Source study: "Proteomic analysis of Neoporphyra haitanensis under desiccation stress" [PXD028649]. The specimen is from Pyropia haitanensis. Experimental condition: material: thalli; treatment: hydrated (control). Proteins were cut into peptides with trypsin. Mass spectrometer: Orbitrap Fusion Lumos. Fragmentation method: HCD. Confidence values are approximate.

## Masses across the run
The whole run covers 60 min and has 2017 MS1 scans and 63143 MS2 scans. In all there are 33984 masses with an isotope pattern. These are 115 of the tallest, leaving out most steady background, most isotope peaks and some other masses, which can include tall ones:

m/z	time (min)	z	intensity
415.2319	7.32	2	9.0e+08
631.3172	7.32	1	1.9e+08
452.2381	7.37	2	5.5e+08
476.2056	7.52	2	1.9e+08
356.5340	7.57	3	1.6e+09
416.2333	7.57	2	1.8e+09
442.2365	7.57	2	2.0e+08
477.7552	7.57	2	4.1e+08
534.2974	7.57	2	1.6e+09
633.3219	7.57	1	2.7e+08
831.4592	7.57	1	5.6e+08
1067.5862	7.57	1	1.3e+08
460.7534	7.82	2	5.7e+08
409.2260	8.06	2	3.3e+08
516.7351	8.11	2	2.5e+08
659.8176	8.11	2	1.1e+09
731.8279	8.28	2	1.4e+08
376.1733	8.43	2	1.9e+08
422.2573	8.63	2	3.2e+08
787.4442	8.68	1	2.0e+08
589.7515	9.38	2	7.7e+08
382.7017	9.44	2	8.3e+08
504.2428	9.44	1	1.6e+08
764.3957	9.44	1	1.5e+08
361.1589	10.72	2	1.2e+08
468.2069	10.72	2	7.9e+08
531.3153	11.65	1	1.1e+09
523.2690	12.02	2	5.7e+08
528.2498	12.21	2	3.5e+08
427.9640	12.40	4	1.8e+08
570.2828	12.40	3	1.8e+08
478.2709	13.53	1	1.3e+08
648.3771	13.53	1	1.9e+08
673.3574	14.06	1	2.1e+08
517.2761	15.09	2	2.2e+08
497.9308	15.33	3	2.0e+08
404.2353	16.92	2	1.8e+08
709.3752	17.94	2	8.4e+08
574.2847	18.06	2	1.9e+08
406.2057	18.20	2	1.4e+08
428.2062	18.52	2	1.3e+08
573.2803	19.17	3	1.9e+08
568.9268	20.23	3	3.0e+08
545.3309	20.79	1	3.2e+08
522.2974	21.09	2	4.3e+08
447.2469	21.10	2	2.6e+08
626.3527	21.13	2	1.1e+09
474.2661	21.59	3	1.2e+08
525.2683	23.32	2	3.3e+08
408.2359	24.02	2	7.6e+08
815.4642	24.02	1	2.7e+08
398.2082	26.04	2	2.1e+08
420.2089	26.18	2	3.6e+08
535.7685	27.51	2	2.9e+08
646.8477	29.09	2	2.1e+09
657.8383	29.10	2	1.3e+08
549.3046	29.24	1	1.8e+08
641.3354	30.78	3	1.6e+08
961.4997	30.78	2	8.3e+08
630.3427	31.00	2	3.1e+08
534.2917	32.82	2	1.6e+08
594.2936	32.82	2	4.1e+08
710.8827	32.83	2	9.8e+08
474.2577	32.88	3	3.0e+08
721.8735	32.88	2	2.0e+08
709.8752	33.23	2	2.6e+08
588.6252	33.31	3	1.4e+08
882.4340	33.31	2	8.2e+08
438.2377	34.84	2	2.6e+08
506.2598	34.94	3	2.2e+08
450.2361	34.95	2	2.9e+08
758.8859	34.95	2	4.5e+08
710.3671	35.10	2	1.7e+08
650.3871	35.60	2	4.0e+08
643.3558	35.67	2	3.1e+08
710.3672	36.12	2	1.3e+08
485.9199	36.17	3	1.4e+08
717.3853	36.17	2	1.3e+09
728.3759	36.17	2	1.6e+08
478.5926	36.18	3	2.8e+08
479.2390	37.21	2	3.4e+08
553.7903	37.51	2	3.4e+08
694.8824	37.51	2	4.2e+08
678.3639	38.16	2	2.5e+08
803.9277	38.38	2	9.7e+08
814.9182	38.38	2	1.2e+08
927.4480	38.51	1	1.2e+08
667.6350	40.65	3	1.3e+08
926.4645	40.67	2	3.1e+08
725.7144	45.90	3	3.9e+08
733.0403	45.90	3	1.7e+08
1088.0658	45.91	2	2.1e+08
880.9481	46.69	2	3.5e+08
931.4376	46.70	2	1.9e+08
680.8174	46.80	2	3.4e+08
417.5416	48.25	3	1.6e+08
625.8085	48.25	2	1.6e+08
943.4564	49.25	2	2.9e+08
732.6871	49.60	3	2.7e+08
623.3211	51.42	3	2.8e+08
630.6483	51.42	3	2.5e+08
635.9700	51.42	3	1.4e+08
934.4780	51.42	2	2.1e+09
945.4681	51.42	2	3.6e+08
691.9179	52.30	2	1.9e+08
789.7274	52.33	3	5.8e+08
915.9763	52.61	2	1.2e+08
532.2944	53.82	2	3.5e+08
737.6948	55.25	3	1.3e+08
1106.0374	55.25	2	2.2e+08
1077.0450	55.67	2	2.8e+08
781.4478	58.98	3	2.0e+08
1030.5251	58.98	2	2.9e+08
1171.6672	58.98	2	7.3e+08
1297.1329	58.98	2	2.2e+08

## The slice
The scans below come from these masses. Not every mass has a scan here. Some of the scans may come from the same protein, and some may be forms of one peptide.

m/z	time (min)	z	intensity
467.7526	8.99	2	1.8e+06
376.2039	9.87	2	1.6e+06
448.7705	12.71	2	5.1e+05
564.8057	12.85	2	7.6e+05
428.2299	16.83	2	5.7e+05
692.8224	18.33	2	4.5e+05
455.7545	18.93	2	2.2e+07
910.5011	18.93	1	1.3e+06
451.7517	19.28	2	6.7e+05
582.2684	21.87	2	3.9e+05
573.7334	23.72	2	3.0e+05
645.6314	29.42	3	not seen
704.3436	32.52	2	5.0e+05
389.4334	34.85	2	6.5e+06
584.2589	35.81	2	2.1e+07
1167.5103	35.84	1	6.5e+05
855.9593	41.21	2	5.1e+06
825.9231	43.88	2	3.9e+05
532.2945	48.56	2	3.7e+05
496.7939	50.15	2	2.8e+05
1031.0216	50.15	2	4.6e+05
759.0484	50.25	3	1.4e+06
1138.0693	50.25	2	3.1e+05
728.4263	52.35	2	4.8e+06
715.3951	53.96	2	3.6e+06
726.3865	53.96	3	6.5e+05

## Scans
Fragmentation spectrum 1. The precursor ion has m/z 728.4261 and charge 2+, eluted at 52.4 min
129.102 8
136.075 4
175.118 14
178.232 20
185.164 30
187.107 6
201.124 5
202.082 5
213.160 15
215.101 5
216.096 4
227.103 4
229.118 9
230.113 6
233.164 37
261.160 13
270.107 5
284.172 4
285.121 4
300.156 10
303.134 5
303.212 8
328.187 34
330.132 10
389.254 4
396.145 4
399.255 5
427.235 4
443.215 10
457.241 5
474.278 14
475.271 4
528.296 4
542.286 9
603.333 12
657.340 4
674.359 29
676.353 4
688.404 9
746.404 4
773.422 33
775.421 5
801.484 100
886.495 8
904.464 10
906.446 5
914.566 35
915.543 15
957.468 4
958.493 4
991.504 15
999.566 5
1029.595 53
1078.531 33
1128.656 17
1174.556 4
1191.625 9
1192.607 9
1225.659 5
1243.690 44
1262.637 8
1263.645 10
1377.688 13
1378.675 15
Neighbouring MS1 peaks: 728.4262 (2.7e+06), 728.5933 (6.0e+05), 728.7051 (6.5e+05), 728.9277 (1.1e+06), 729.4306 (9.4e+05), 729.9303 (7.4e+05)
Proposed peptide: VLDVDLPTTITLR
Est. probability: 0.99
Fragment assignments: y(1) 175.118, a(2) 185.164, int DV-CO 187.107, int LD-CO 201.124, b(2) 213.160, int DV 215.101, int LD 229.118, int PTT 300.156, b(3) 328.187, int DVD 330.132, y(3) 389.254, int LDVD 443.215, b(5) 542.286, y(7) 801.484, y(8) 914.566, y(9) 1029.595, y(10) 1128.656, y(11) 1243.690

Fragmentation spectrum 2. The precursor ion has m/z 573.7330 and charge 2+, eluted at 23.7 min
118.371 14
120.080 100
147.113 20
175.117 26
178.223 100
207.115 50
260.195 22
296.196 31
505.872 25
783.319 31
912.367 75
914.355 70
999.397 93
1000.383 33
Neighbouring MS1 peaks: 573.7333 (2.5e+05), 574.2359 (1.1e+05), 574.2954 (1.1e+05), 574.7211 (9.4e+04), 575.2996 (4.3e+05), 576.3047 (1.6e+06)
Proposed peptide: FSEAEVNDVD and a sodium ion in place of a proton (+21.982 Da), position not fixed by the fragments
Est. probability: 0.40
Other possibilities: something else, 0.60
Fragment assignments: F immonium 120.080, a(2) 207.115, y(7) 783.319, y(8) 912.367, b(8) 914.355, y(9) 999.397

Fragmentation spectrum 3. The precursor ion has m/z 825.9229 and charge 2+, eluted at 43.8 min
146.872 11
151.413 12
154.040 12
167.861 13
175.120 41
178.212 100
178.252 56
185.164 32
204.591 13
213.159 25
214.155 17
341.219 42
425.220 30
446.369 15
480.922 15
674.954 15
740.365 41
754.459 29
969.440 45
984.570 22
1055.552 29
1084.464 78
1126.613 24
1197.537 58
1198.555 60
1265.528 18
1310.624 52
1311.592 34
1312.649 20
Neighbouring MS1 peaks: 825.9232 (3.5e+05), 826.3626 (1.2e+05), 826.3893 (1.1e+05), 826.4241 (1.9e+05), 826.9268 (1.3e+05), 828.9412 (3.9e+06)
Proposed peptide: LVQLLDNDSLDYSR
Est. probability: 0.99
Fragment assignments: y(1) 175.120, a(2) 185.164, b(2) 213.159, b(3) 341.219, y(3) 425.220, y(6) 740.365, y(8) 969.440, y(9) 1084.464, y(10) 1197.537, y(11) 1310.624

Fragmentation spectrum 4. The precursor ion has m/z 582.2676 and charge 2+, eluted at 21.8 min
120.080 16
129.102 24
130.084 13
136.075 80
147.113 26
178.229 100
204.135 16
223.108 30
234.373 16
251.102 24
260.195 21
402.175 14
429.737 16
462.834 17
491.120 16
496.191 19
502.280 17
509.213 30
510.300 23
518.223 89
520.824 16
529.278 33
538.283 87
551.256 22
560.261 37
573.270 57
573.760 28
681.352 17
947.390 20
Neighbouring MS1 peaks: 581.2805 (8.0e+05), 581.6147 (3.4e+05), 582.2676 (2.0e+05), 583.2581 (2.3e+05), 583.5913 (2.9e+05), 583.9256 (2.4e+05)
Proposed peptide: none found

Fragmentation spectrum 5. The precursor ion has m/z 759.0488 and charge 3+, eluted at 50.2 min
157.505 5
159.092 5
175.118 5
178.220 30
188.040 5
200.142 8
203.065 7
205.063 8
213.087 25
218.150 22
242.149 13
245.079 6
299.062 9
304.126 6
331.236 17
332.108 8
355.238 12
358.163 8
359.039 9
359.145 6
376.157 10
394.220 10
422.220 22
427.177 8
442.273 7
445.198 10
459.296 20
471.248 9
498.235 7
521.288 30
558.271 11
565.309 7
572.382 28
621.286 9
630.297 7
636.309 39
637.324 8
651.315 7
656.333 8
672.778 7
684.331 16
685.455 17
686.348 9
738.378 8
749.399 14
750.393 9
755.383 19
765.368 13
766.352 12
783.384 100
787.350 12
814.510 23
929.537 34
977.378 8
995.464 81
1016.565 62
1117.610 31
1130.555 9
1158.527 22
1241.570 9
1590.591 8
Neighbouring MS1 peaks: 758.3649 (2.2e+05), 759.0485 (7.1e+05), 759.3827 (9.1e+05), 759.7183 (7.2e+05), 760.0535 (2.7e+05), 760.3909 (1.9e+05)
Proposed peptide: VANHVDFPDYTSDELLQIAK
Est. probability: 0.99
Fragment assignments: y(2)-H2O 200.142, int PD 213.087, y(2) 218.150, int LQ 242.149, int DE 245.079, y(3) 331.236, int LLQ 355.238, int DEL 358.163, a(4) 394.220, b(4) 422.220, y(4)-NH3 442.273, int SDEL 445.198, y(4) 459.296, int DELL 471.248, b(9)++ 498.235, b(5) 521.288, y(5) 572.382, b(11)-H2O++ 621.286, b(11)++ 630.297, b(6) 636.309, y(6) 685.455, y(13)-NH3++ 738.378, a(7) 755.383, b(7)-H2O 765.368, b(7)-NH3 766.352, b(7) 783.384, y(7) 814.510, y(8) 929.537, b(9) 995.464, y(9) 1016.565, y(10) 1117.610, b(10) 1158.527, b(11)-H2O 1241.570

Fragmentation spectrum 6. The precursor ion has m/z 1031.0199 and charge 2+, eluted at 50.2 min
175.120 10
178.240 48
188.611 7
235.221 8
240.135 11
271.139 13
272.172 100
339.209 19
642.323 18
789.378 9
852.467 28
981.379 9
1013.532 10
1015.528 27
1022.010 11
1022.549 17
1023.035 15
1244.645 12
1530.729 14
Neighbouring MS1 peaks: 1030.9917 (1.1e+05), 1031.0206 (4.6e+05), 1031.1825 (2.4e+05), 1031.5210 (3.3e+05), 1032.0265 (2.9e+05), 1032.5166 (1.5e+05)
Proposed peptide: GVNFIDTAEVYPIPASDPR
Est. probability: 0.90
Fragment assignments: y(1) 175.120, b(3) 271.139, y(2) 272.172, y(6) 642.323, y(8) 852.467, y(9) 1015.528, p-H2O++ 1022.010, y(14) 1530.729

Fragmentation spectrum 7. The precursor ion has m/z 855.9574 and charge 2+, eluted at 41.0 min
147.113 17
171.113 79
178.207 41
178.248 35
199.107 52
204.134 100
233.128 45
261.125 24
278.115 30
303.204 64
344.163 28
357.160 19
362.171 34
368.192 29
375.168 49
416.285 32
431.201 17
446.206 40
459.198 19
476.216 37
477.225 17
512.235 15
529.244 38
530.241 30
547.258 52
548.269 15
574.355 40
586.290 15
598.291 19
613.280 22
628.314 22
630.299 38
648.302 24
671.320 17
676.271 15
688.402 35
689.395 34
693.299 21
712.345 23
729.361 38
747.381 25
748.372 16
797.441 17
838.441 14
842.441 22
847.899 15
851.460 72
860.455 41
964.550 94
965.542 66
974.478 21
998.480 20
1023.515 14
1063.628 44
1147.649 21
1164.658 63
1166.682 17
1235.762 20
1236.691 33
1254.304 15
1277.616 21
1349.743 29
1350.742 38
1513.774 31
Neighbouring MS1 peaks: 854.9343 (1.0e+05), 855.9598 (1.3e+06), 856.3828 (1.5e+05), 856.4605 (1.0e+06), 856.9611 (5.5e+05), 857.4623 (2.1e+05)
Proposed peptide: TPYNATVLYNGTLVGK
Est. probability: 0.98
Fragment assignments: y(1) 147.113, a(2) 171.113, b(2) 199.107, y(2) 204.134, int PY-CO 233.128, int PY 261.125, int YN 278.115, y(3) 303.204, b(3)-H2O 344.163, b(3) 362.171, int PYN 375.168, y(4) 416.285, int PYNA 446.206, b(4) 476.216, b(5)-H2O 529.244, b(5) 547.258, y(6) 574.355, b(6)-H2O 630.299, b(6) 648.302, y(7) 688.402, b(7)-H2O 729.361, b(7) 747.381, b(8)-H2O 842.441, y(8) 851.460, b(8) 860.455, y(9) 964.550, b(9) 1023.515, y(10) 1063.628, y(11)-NH3 1147.649, y(11) 1164.658, b(12)-H2O 1277.616, y(13) 1349.743, y(13) iso1 1350.742

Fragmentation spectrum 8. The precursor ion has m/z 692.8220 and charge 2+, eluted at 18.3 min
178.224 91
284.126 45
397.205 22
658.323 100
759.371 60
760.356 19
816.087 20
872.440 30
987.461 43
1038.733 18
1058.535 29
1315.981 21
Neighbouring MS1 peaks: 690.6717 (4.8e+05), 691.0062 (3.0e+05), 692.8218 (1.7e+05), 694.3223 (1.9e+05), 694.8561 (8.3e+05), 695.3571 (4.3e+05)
Proposed peptide: DNPADLTPDEAAR
Est. probability: 0.90
Fragment assignments: int PAD 284.126, int PADL 397.205, y(6) 658.323, y(7) 759.371, y(8) 872.440, y(9) 987.461

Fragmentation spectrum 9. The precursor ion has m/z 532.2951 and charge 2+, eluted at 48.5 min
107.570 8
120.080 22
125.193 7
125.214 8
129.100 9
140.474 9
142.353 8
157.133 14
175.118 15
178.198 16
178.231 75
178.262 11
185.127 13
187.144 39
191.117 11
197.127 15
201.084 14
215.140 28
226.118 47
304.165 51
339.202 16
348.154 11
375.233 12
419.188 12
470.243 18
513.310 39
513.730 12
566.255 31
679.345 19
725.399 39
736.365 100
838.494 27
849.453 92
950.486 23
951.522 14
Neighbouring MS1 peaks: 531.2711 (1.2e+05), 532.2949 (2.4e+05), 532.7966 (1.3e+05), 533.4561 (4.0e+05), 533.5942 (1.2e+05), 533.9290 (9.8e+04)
Proposed peptide: LTLGLFDER
Est. probability: 0.99
Fragment assignments: F immonium 120.080, y(1) 175.118, a(2) 187.144, b(2)-H2O 197.127, b(2) 215.140, y(2) 304.165, y(3) 419.188, y(4) 566.255, y(5) 679.345, y(6) 736.365, y(7) 849.453, y(8) 950.486

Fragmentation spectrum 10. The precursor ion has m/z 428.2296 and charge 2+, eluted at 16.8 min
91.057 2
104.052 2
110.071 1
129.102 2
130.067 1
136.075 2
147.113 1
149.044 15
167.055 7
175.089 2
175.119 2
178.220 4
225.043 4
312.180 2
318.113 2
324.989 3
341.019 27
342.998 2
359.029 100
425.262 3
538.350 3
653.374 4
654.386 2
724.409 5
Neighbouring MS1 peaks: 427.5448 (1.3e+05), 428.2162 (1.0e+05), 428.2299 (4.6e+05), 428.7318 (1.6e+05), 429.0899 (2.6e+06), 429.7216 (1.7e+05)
Proposed peptide: MADILHR
Est. probability: 0.90
Fragment assignments: M immonium 104.052, H immonium 110.071, a(2) 175.089, y(1) 175.119, y(2) 312.180, b(3) 318.113, y(3) 425.262, y(4) 538.350, y(5) 653.374, y(6) 724.409

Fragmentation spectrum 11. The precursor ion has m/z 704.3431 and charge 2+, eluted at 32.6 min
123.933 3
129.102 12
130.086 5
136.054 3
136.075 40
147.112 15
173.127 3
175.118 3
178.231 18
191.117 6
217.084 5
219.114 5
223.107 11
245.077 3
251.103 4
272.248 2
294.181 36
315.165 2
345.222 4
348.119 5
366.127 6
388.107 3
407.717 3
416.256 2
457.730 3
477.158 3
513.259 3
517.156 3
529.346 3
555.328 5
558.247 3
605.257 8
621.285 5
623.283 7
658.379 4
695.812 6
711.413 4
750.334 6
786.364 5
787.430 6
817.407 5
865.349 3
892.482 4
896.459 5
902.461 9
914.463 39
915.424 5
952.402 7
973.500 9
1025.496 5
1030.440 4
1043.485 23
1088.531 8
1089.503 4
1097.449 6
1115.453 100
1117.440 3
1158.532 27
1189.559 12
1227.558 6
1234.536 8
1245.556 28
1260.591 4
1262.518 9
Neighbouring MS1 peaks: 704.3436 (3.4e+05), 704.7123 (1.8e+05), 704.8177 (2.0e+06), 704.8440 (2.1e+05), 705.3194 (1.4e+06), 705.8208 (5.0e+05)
Proposed peptide: FATDADEELAAVR
Est. probability: 0.90
Fragment assignments: y(1) 175.118, a(2) 191.117, b(2) 219.114, y(3) 345.222, y(4) 416.256, y(5) 529.346, y(6) 658.379, y(7) 787.430, y(8) 902.461, y(9) 973.500, y(10) 1088.531, y(11) 1189.559, y(12) 1260.591

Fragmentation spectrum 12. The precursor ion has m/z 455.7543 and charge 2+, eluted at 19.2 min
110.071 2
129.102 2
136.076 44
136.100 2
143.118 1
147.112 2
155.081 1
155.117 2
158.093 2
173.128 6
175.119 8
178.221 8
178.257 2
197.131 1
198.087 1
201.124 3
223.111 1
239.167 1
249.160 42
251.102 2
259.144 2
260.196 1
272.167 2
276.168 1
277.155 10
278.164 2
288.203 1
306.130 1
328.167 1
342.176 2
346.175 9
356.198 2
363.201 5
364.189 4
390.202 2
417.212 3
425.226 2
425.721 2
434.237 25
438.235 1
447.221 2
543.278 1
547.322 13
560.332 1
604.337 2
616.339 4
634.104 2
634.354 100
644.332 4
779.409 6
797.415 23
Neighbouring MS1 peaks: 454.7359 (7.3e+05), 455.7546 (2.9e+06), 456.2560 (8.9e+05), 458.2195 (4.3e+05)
Proposed peptide: LYSIASTR
Est. probability: 0.99
Fragment assignments: Y immonium 136.076, y(1)-NH3 158.093, int SI-CO 173.128, y(1) 175.119, int SI 201.124, int YS-CO 223.111, a(2) 249.160, int YS 251.102, b(2)-H2O 259.144, y(2) 276.168, b(2) 277.155, b(3)-H2O 346.175, y(3) 363.201, b(3) 364.189, y(7)-H2O++ 390.202, y(4)-NH3 417.212, y(4) 434.237, y(5) 547.322, y(6)-H2O 616.339, y(6) 634.354, y(7)-H2O 779.409, y(7) 797.415

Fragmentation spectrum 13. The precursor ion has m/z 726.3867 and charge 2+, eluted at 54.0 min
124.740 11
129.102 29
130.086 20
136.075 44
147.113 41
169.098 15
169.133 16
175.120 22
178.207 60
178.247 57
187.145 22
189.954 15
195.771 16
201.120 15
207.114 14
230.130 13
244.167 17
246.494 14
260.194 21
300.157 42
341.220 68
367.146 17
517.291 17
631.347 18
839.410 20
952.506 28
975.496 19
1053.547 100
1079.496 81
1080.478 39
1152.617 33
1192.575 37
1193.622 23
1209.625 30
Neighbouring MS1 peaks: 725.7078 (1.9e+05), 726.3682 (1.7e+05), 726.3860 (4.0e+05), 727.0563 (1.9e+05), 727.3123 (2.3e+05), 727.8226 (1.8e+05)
Proposed peptide: ADLVTIEAEDILK with a sodium ion in place of a proton (+21.982 Da); the site is not settled
Est. probability: 0.90
Fragment assignments: y(1)-H2O 129.102, y(1)-NH3 130.086, y(1) 147.113, y(2) 260.194, b(3) 300.157, y(7) 839.410, y(8) 952.506, y(9) 1053.547, b(10) 1079.496, y(10) 1152.617, b(11) 1192.575

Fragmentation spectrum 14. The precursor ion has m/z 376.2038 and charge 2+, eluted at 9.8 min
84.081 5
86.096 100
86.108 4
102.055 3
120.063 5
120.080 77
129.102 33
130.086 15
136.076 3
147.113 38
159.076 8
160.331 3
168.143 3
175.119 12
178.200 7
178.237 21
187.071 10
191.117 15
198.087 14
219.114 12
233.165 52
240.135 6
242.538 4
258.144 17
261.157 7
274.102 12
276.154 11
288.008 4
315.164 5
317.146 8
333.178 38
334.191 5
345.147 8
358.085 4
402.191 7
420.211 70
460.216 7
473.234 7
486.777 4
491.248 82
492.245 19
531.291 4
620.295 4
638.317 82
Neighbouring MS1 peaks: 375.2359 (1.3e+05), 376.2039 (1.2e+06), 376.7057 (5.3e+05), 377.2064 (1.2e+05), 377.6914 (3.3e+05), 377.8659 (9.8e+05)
Proposed peptide: IFASGEK
Est. probability: 0.99
Fragment assignments: K-NH3 immonium 84.081, L/I immonium 86.096, E immonium 102.055, F immonium 120.080, y(1)-H2O 129.102, y(1)-NH3 130.086, y(1) 147.113, int AS 159.076, int GE 187.071, int FA-CO 191.117, int FA 219.114, a(2) 233.165, y(2)-H2O 258.144, b(2) 261.157, int SGE 274.102, y(2) 276.154, y(3)-H2O 315.164, y(3) 333.178, y(4) 420.211, y(5)-H2O 473.234, y(5) 491.248, y(6) 638.317

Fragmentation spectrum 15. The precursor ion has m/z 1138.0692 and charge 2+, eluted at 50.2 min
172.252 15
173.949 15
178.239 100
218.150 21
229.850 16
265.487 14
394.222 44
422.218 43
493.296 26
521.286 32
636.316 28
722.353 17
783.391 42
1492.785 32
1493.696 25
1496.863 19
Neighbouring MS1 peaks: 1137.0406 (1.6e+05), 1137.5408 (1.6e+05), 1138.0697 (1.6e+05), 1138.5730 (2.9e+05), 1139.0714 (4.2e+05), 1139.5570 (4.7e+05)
The same neutral mass as scan 5, in a different charge state and at about the same time. The peaks in common include that scan's b(4), b(5), b(6), b(7) and y(2).
Proposed peptide: VANHVDFPDYTSDELLQIAK
Est. probability: 0.90
Fragment assignments: y(2) 218.150, a(4) 394.222, b(4) 422.218, b(5) 521.286, b(6) 636.316, b(7) 783.391

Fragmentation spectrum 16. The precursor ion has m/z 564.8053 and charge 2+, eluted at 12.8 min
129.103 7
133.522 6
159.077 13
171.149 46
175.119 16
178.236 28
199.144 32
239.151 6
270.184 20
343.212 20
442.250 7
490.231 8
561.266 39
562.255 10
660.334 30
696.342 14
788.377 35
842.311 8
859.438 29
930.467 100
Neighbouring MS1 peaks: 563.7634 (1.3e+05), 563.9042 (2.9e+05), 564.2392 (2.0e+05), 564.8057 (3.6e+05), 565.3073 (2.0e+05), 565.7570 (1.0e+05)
Proposed peptide: VVAAQVAEADR
Est. probability: 0.99
Fragment assignments: a(2) 171.149, y(1) 175.119, b(2) 199.144, b(3) 270.184, y(4) 490.231, y(5) 561.266, y(6) 660.334, y(7) 788.377, y(8) 859.438, y(9) 930.467

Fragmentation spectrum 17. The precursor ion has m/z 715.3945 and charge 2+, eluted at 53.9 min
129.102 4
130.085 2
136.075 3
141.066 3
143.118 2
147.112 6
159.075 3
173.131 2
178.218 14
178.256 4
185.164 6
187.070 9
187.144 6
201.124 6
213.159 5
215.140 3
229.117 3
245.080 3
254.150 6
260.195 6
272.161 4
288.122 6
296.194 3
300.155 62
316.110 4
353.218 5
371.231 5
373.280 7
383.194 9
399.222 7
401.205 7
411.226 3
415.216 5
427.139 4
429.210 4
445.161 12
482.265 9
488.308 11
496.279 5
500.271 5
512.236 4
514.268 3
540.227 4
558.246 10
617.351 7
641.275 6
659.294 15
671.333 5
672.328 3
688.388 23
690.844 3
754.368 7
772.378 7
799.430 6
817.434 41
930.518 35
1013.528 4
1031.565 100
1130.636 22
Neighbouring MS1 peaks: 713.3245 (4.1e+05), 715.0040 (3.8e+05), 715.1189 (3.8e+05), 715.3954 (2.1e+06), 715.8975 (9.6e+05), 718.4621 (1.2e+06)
Against scan 13, the neutral mass is about 21.98 Da lighter. Recurring here: scan 13's b(3), y(1) and y(2). Moved by the same mass: that scan's y(7) to 817.434, y(8) to 930.518, y(9) to 1031.565, y(10) to 1130.636.
Proposed peptide: ADLVTIEAEDILK
Est. probability: 0.99
Fragment assignments: y(1)-H2O 129.102, y(1)-NH3 130.085, y(1) 147.112, a(2) 159.075, int LV-CO 185.164, b(2) 187.070, int TI-CO 187.144, int VT 201.124, int LV 213.159, int TI 215.140, int DL 229.117, y(2) 260.195, a(3) 272.161, b(3) 300.155, a(4) 371.231, y(3) 373.280, b(4) 399.222, int TIEA 415.216, b(5)-H2O 482.265, y(4) 488.308, b(5) 500.271, y(5) 617.351, y(6) 688.388, y(7)-H2O 799.430, y(7) 817.434, y(8) 930.518, y(9) 1031.565, y(10) 1130.636

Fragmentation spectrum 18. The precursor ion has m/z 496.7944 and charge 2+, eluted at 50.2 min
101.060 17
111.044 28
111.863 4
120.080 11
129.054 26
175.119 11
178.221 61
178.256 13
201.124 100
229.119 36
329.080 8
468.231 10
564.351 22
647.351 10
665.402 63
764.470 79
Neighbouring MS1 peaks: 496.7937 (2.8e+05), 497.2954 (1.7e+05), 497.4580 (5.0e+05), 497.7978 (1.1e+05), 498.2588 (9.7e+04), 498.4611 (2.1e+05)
Proposed peptide: DIVTLLYR
Est. probability: 0.90
Fragment assignments: y(1) 175.119, a(2) 201.124, b(2) 229.119, y(4) 564.351, y(5) 665.402, y(6) 764.470

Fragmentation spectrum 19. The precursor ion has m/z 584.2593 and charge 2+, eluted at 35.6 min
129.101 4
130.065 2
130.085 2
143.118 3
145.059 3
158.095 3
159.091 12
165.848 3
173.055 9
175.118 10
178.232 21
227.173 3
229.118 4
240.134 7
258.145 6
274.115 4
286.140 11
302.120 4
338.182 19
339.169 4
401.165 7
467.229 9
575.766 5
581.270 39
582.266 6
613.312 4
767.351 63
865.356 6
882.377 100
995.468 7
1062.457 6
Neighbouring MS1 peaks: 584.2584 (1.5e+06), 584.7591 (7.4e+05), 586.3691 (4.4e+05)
Proposed peptide: DGLN[Deamidated]WNEYR
Est. probability: 0.99
Fragment assignments: a(2) 145.059, y(1)-NH3 158.095, W immonium 159.091, b(2) 173.055, y(1) 175.118, int LN[Deamidated] 229.118, a(3) 258.145, b(3) 286.140, y(2) 338.182, b(4) 401.165, y(3) 467.229, y(4) 581.270, y(5) 767.351, y(6)-NH3 865.356, y(6) 882.377, y(7) 995.468

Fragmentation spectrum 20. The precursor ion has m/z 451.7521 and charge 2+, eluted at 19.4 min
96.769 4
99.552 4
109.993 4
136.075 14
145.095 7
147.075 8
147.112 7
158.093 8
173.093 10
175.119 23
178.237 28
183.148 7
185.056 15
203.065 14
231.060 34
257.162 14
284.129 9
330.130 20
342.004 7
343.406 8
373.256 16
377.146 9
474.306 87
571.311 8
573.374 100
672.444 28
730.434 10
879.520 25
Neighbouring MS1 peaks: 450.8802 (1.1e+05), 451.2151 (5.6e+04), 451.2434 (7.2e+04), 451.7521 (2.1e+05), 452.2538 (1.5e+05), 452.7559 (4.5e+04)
Proposed peptide: DDVVTVVR
Est. probability: 0.99
Fragment assignments: y(1)-NH3 158.093, y(1) 175.119, a(2) 203.065, b(2) 231.060, y(2)-NH3 257.162, b(3) 330.130, y(3) 373.256, y(4) 474.306, y(5) 573.374, y(6) 672.444

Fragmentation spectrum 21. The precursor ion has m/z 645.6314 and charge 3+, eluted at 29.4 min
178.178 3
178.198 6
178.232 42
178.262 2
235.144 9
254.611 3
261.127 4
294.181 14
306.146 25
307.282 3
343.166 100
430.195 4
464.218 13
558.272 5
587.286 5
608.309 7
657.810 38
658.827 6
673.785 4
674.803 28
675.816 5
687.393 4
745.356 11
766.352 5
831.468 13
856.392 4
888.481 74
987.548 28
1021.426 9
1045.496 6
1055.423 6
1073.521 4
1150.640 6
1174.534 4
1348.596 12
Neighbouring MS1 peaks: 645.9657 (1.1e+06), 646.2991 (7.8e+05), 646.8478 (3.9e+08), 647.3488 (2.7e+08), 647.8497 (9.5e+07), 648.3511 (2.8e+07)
Proposed peptide: none found

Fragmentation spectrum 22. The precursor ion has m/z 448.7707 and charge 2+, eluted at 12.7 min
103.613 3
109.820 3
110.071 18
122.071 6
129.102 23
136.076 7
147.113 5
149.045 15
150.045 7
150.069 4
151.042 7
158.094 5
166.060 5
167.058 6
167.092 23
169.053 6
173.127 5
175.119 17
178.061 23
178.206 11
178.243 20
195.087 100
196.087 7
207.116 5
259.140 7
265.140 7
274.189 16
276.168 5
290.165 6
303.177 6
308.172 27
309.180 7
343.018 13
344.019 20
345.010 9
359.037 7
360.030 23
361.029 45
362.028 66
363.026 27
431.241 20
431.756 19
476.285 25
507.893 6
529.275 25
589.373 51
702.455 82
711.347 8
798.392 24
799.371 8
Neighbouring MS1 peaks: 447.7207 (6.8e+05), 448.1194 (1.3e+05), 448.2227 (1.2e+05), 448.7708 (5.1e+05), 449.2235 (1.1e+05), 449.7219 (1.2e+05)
Proposed peptide: GHLLTVTR
Est. probability: 0.99
Fragment assignments: H immonium 110.071, y(1)-NH3 158.094, a(2) 167.092, y(1) 175.119, b(2) 195.087, y(2)-NH3 259.140, y(2) 276.168, b(3)-H2O 290.165, b(3) 308.172, y(4) 476.285, y(5) 589.373, y(6) 702.455

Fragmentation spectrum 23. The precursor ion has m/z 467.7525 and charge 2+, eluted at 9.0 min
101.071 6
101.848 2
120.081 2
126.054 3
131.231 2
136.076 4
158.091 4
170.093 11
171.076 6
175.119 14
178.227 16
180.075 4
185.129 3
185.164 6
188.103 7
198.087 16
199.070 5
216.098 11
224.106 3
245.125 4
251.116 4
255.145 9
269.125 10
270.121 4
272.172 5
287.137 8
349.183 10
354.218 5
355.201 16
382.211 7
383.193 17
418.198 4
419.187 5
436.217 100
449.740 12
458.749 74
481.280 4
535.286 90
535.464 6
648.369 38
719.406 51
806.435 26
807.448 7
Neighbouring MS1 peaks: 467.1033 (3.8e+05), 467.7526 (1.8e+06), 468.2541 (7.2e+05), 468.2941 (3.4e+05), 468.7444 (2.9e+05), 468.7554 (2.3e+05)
Proposed peptide: QSALVSSSR
Est. probability: 0.99
Fragment assignments: a(1) 101.071, y(1)-NH3 158.091, y(1) 175.119, int AL 185.129, a(2) 188.103, b(2)-H2O 198.087, b(2)-NH3 199.070, b(2) 216.098, y(2)-NH3 245.125, b(3)-H2O 269.125, b(3) 287.137, y(3) 349.183, b(4)-H2O 382.211, b(4)-NH3 383.193, y(4)-NH3 419.187, y(4) 436.217, p-H2O++ 458.749, b(5)-H2O 481.280, y(5) 535.286, y(6) 648.369, y(7) 719.406, y(8) 806.435

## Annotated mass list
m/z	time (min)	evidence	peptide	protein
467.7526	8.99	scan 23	QSALVSSSR	Uncharacterized protein (A0ACC3BVA9)
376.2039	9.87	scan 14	IFASGEK	cfxQ
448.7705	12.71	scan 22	GHLLTVTR	cfxQ
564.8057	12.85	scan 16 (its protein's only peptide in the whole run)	VVAAQVAEADR	Uncharacterized protein (A0ACC3CCT2) (rests on one peptide)
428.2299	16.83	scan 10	MADILHR	cfxQ
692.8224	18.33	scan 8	DNPADLTPDEAAR	Uncharacterized protein (A0ACC3BP46)
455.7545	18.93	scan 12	LYSIASTR	Uncharacterized protein (A0ACC3CD10)
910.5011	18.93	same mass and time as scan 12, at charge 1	LYSIASTR	Uncharacterized protein (A0ACC3CD10)
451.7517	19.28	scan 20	DDVVTVVR	Uncharacterized protein (A0ACC3BVA9)
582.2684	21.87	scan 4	unknown	-
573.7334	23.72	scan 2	FSEAEVNDVD + a sodium ion in place of a proton (+21.982 Da) (site open) (only a guess)	Uncharacterized protein (A0ACC3BVA9), if the peptide is right
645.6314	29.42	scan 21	unknown	-
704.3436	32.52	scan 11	FATDADEELAAVR	Uncharacterized protein (A0ACC3BP46)
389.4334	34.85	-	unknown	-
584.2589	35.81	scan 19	DGLN[Deamidated]WNEYR	Uncharacterized protein (A0ACC3CD10)
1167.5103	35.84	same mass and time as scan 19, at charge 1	DGLN[Deamidated]WNEYR	Uncharacterized protein (A0ACC3CD10)
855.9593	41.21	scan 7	TPYNATVLYNGTLVGK	Uncharacterized protein (A0ACC3CD10)
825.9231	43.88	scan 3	LVQLLDNDSLDYSR	Uncharacterized protein (A0ACC3BX29)
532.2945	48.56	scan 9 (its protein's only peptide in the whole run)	LTLGLFDER	Uncharacterized protein (A0ACC3BQ15) (rests on one peptide)
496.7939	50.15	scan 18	DIVTLLYR	Uncharacterized protein (A0ACC3BX29)
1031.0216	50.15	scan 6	GVNFIDTAEVYPIPASDPR	Uncharacterized protein (A0ACC3C8N7)
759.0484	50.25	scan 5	VANHVDFPDYTSDELLQIAK	cfxQ
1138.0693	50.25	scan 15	VANHVDFPDYTSDELLQIAK	cfxQ
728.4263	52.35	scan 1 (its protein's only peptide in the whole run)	VLDVDLPTTITLR	Uncharacterized protein (A0ACC3BWR1) (rests on one peptide)
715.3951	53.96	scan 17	ADLVTIEAEDILK	cfxQ
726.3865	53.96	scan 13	ADLVTIEAEDILK with a sodium ion in place of a proton (+21.982 Da) (unlocalised)	cfxQ

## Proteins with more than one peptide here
- Scans 3 and 18: 2 peptides of Uncharacterized protein (I4F81_005174, A0ACC3BX29, Pyropia yezoensis). These scans cover residues 68-81 and 380-387 of its 468 residues.
- Scans 5, 10, 13, 14, 15, 17 and 22: 5 peptides of Protein CfxQ homolog (cfxQ, Q1XDQ9, Pyropia yezoensis). These scans cover residues 89-95, 102-109, 197-216, 268-274 and 279-291 of its 300 residues.
- Scans 7, 12 and 19: 3 peptides of Uncharacterized protein (I4F81_010213, A0ACC3CD10, Pyropia yezoensis). These scans cover residues 73-88, 131-138 and 330-338 of its 352 residues.
- Scans 8 and 11: 2 peptides of Uncharacterized protein (I4F81_002100, A0ACC3BP46, Pyropia yezoensis). These scans cover residues 240-252 and 500-512 of its 632 residues.
- Scans 20 and 23: 2 peptides of Uncharacterized protein (I4F81_004194, A0ACC3BVA9, Pyropia yezoensis). These scans cover residues 3-11 and 52-59 of its 143 residues. Scan 2 may belong here too.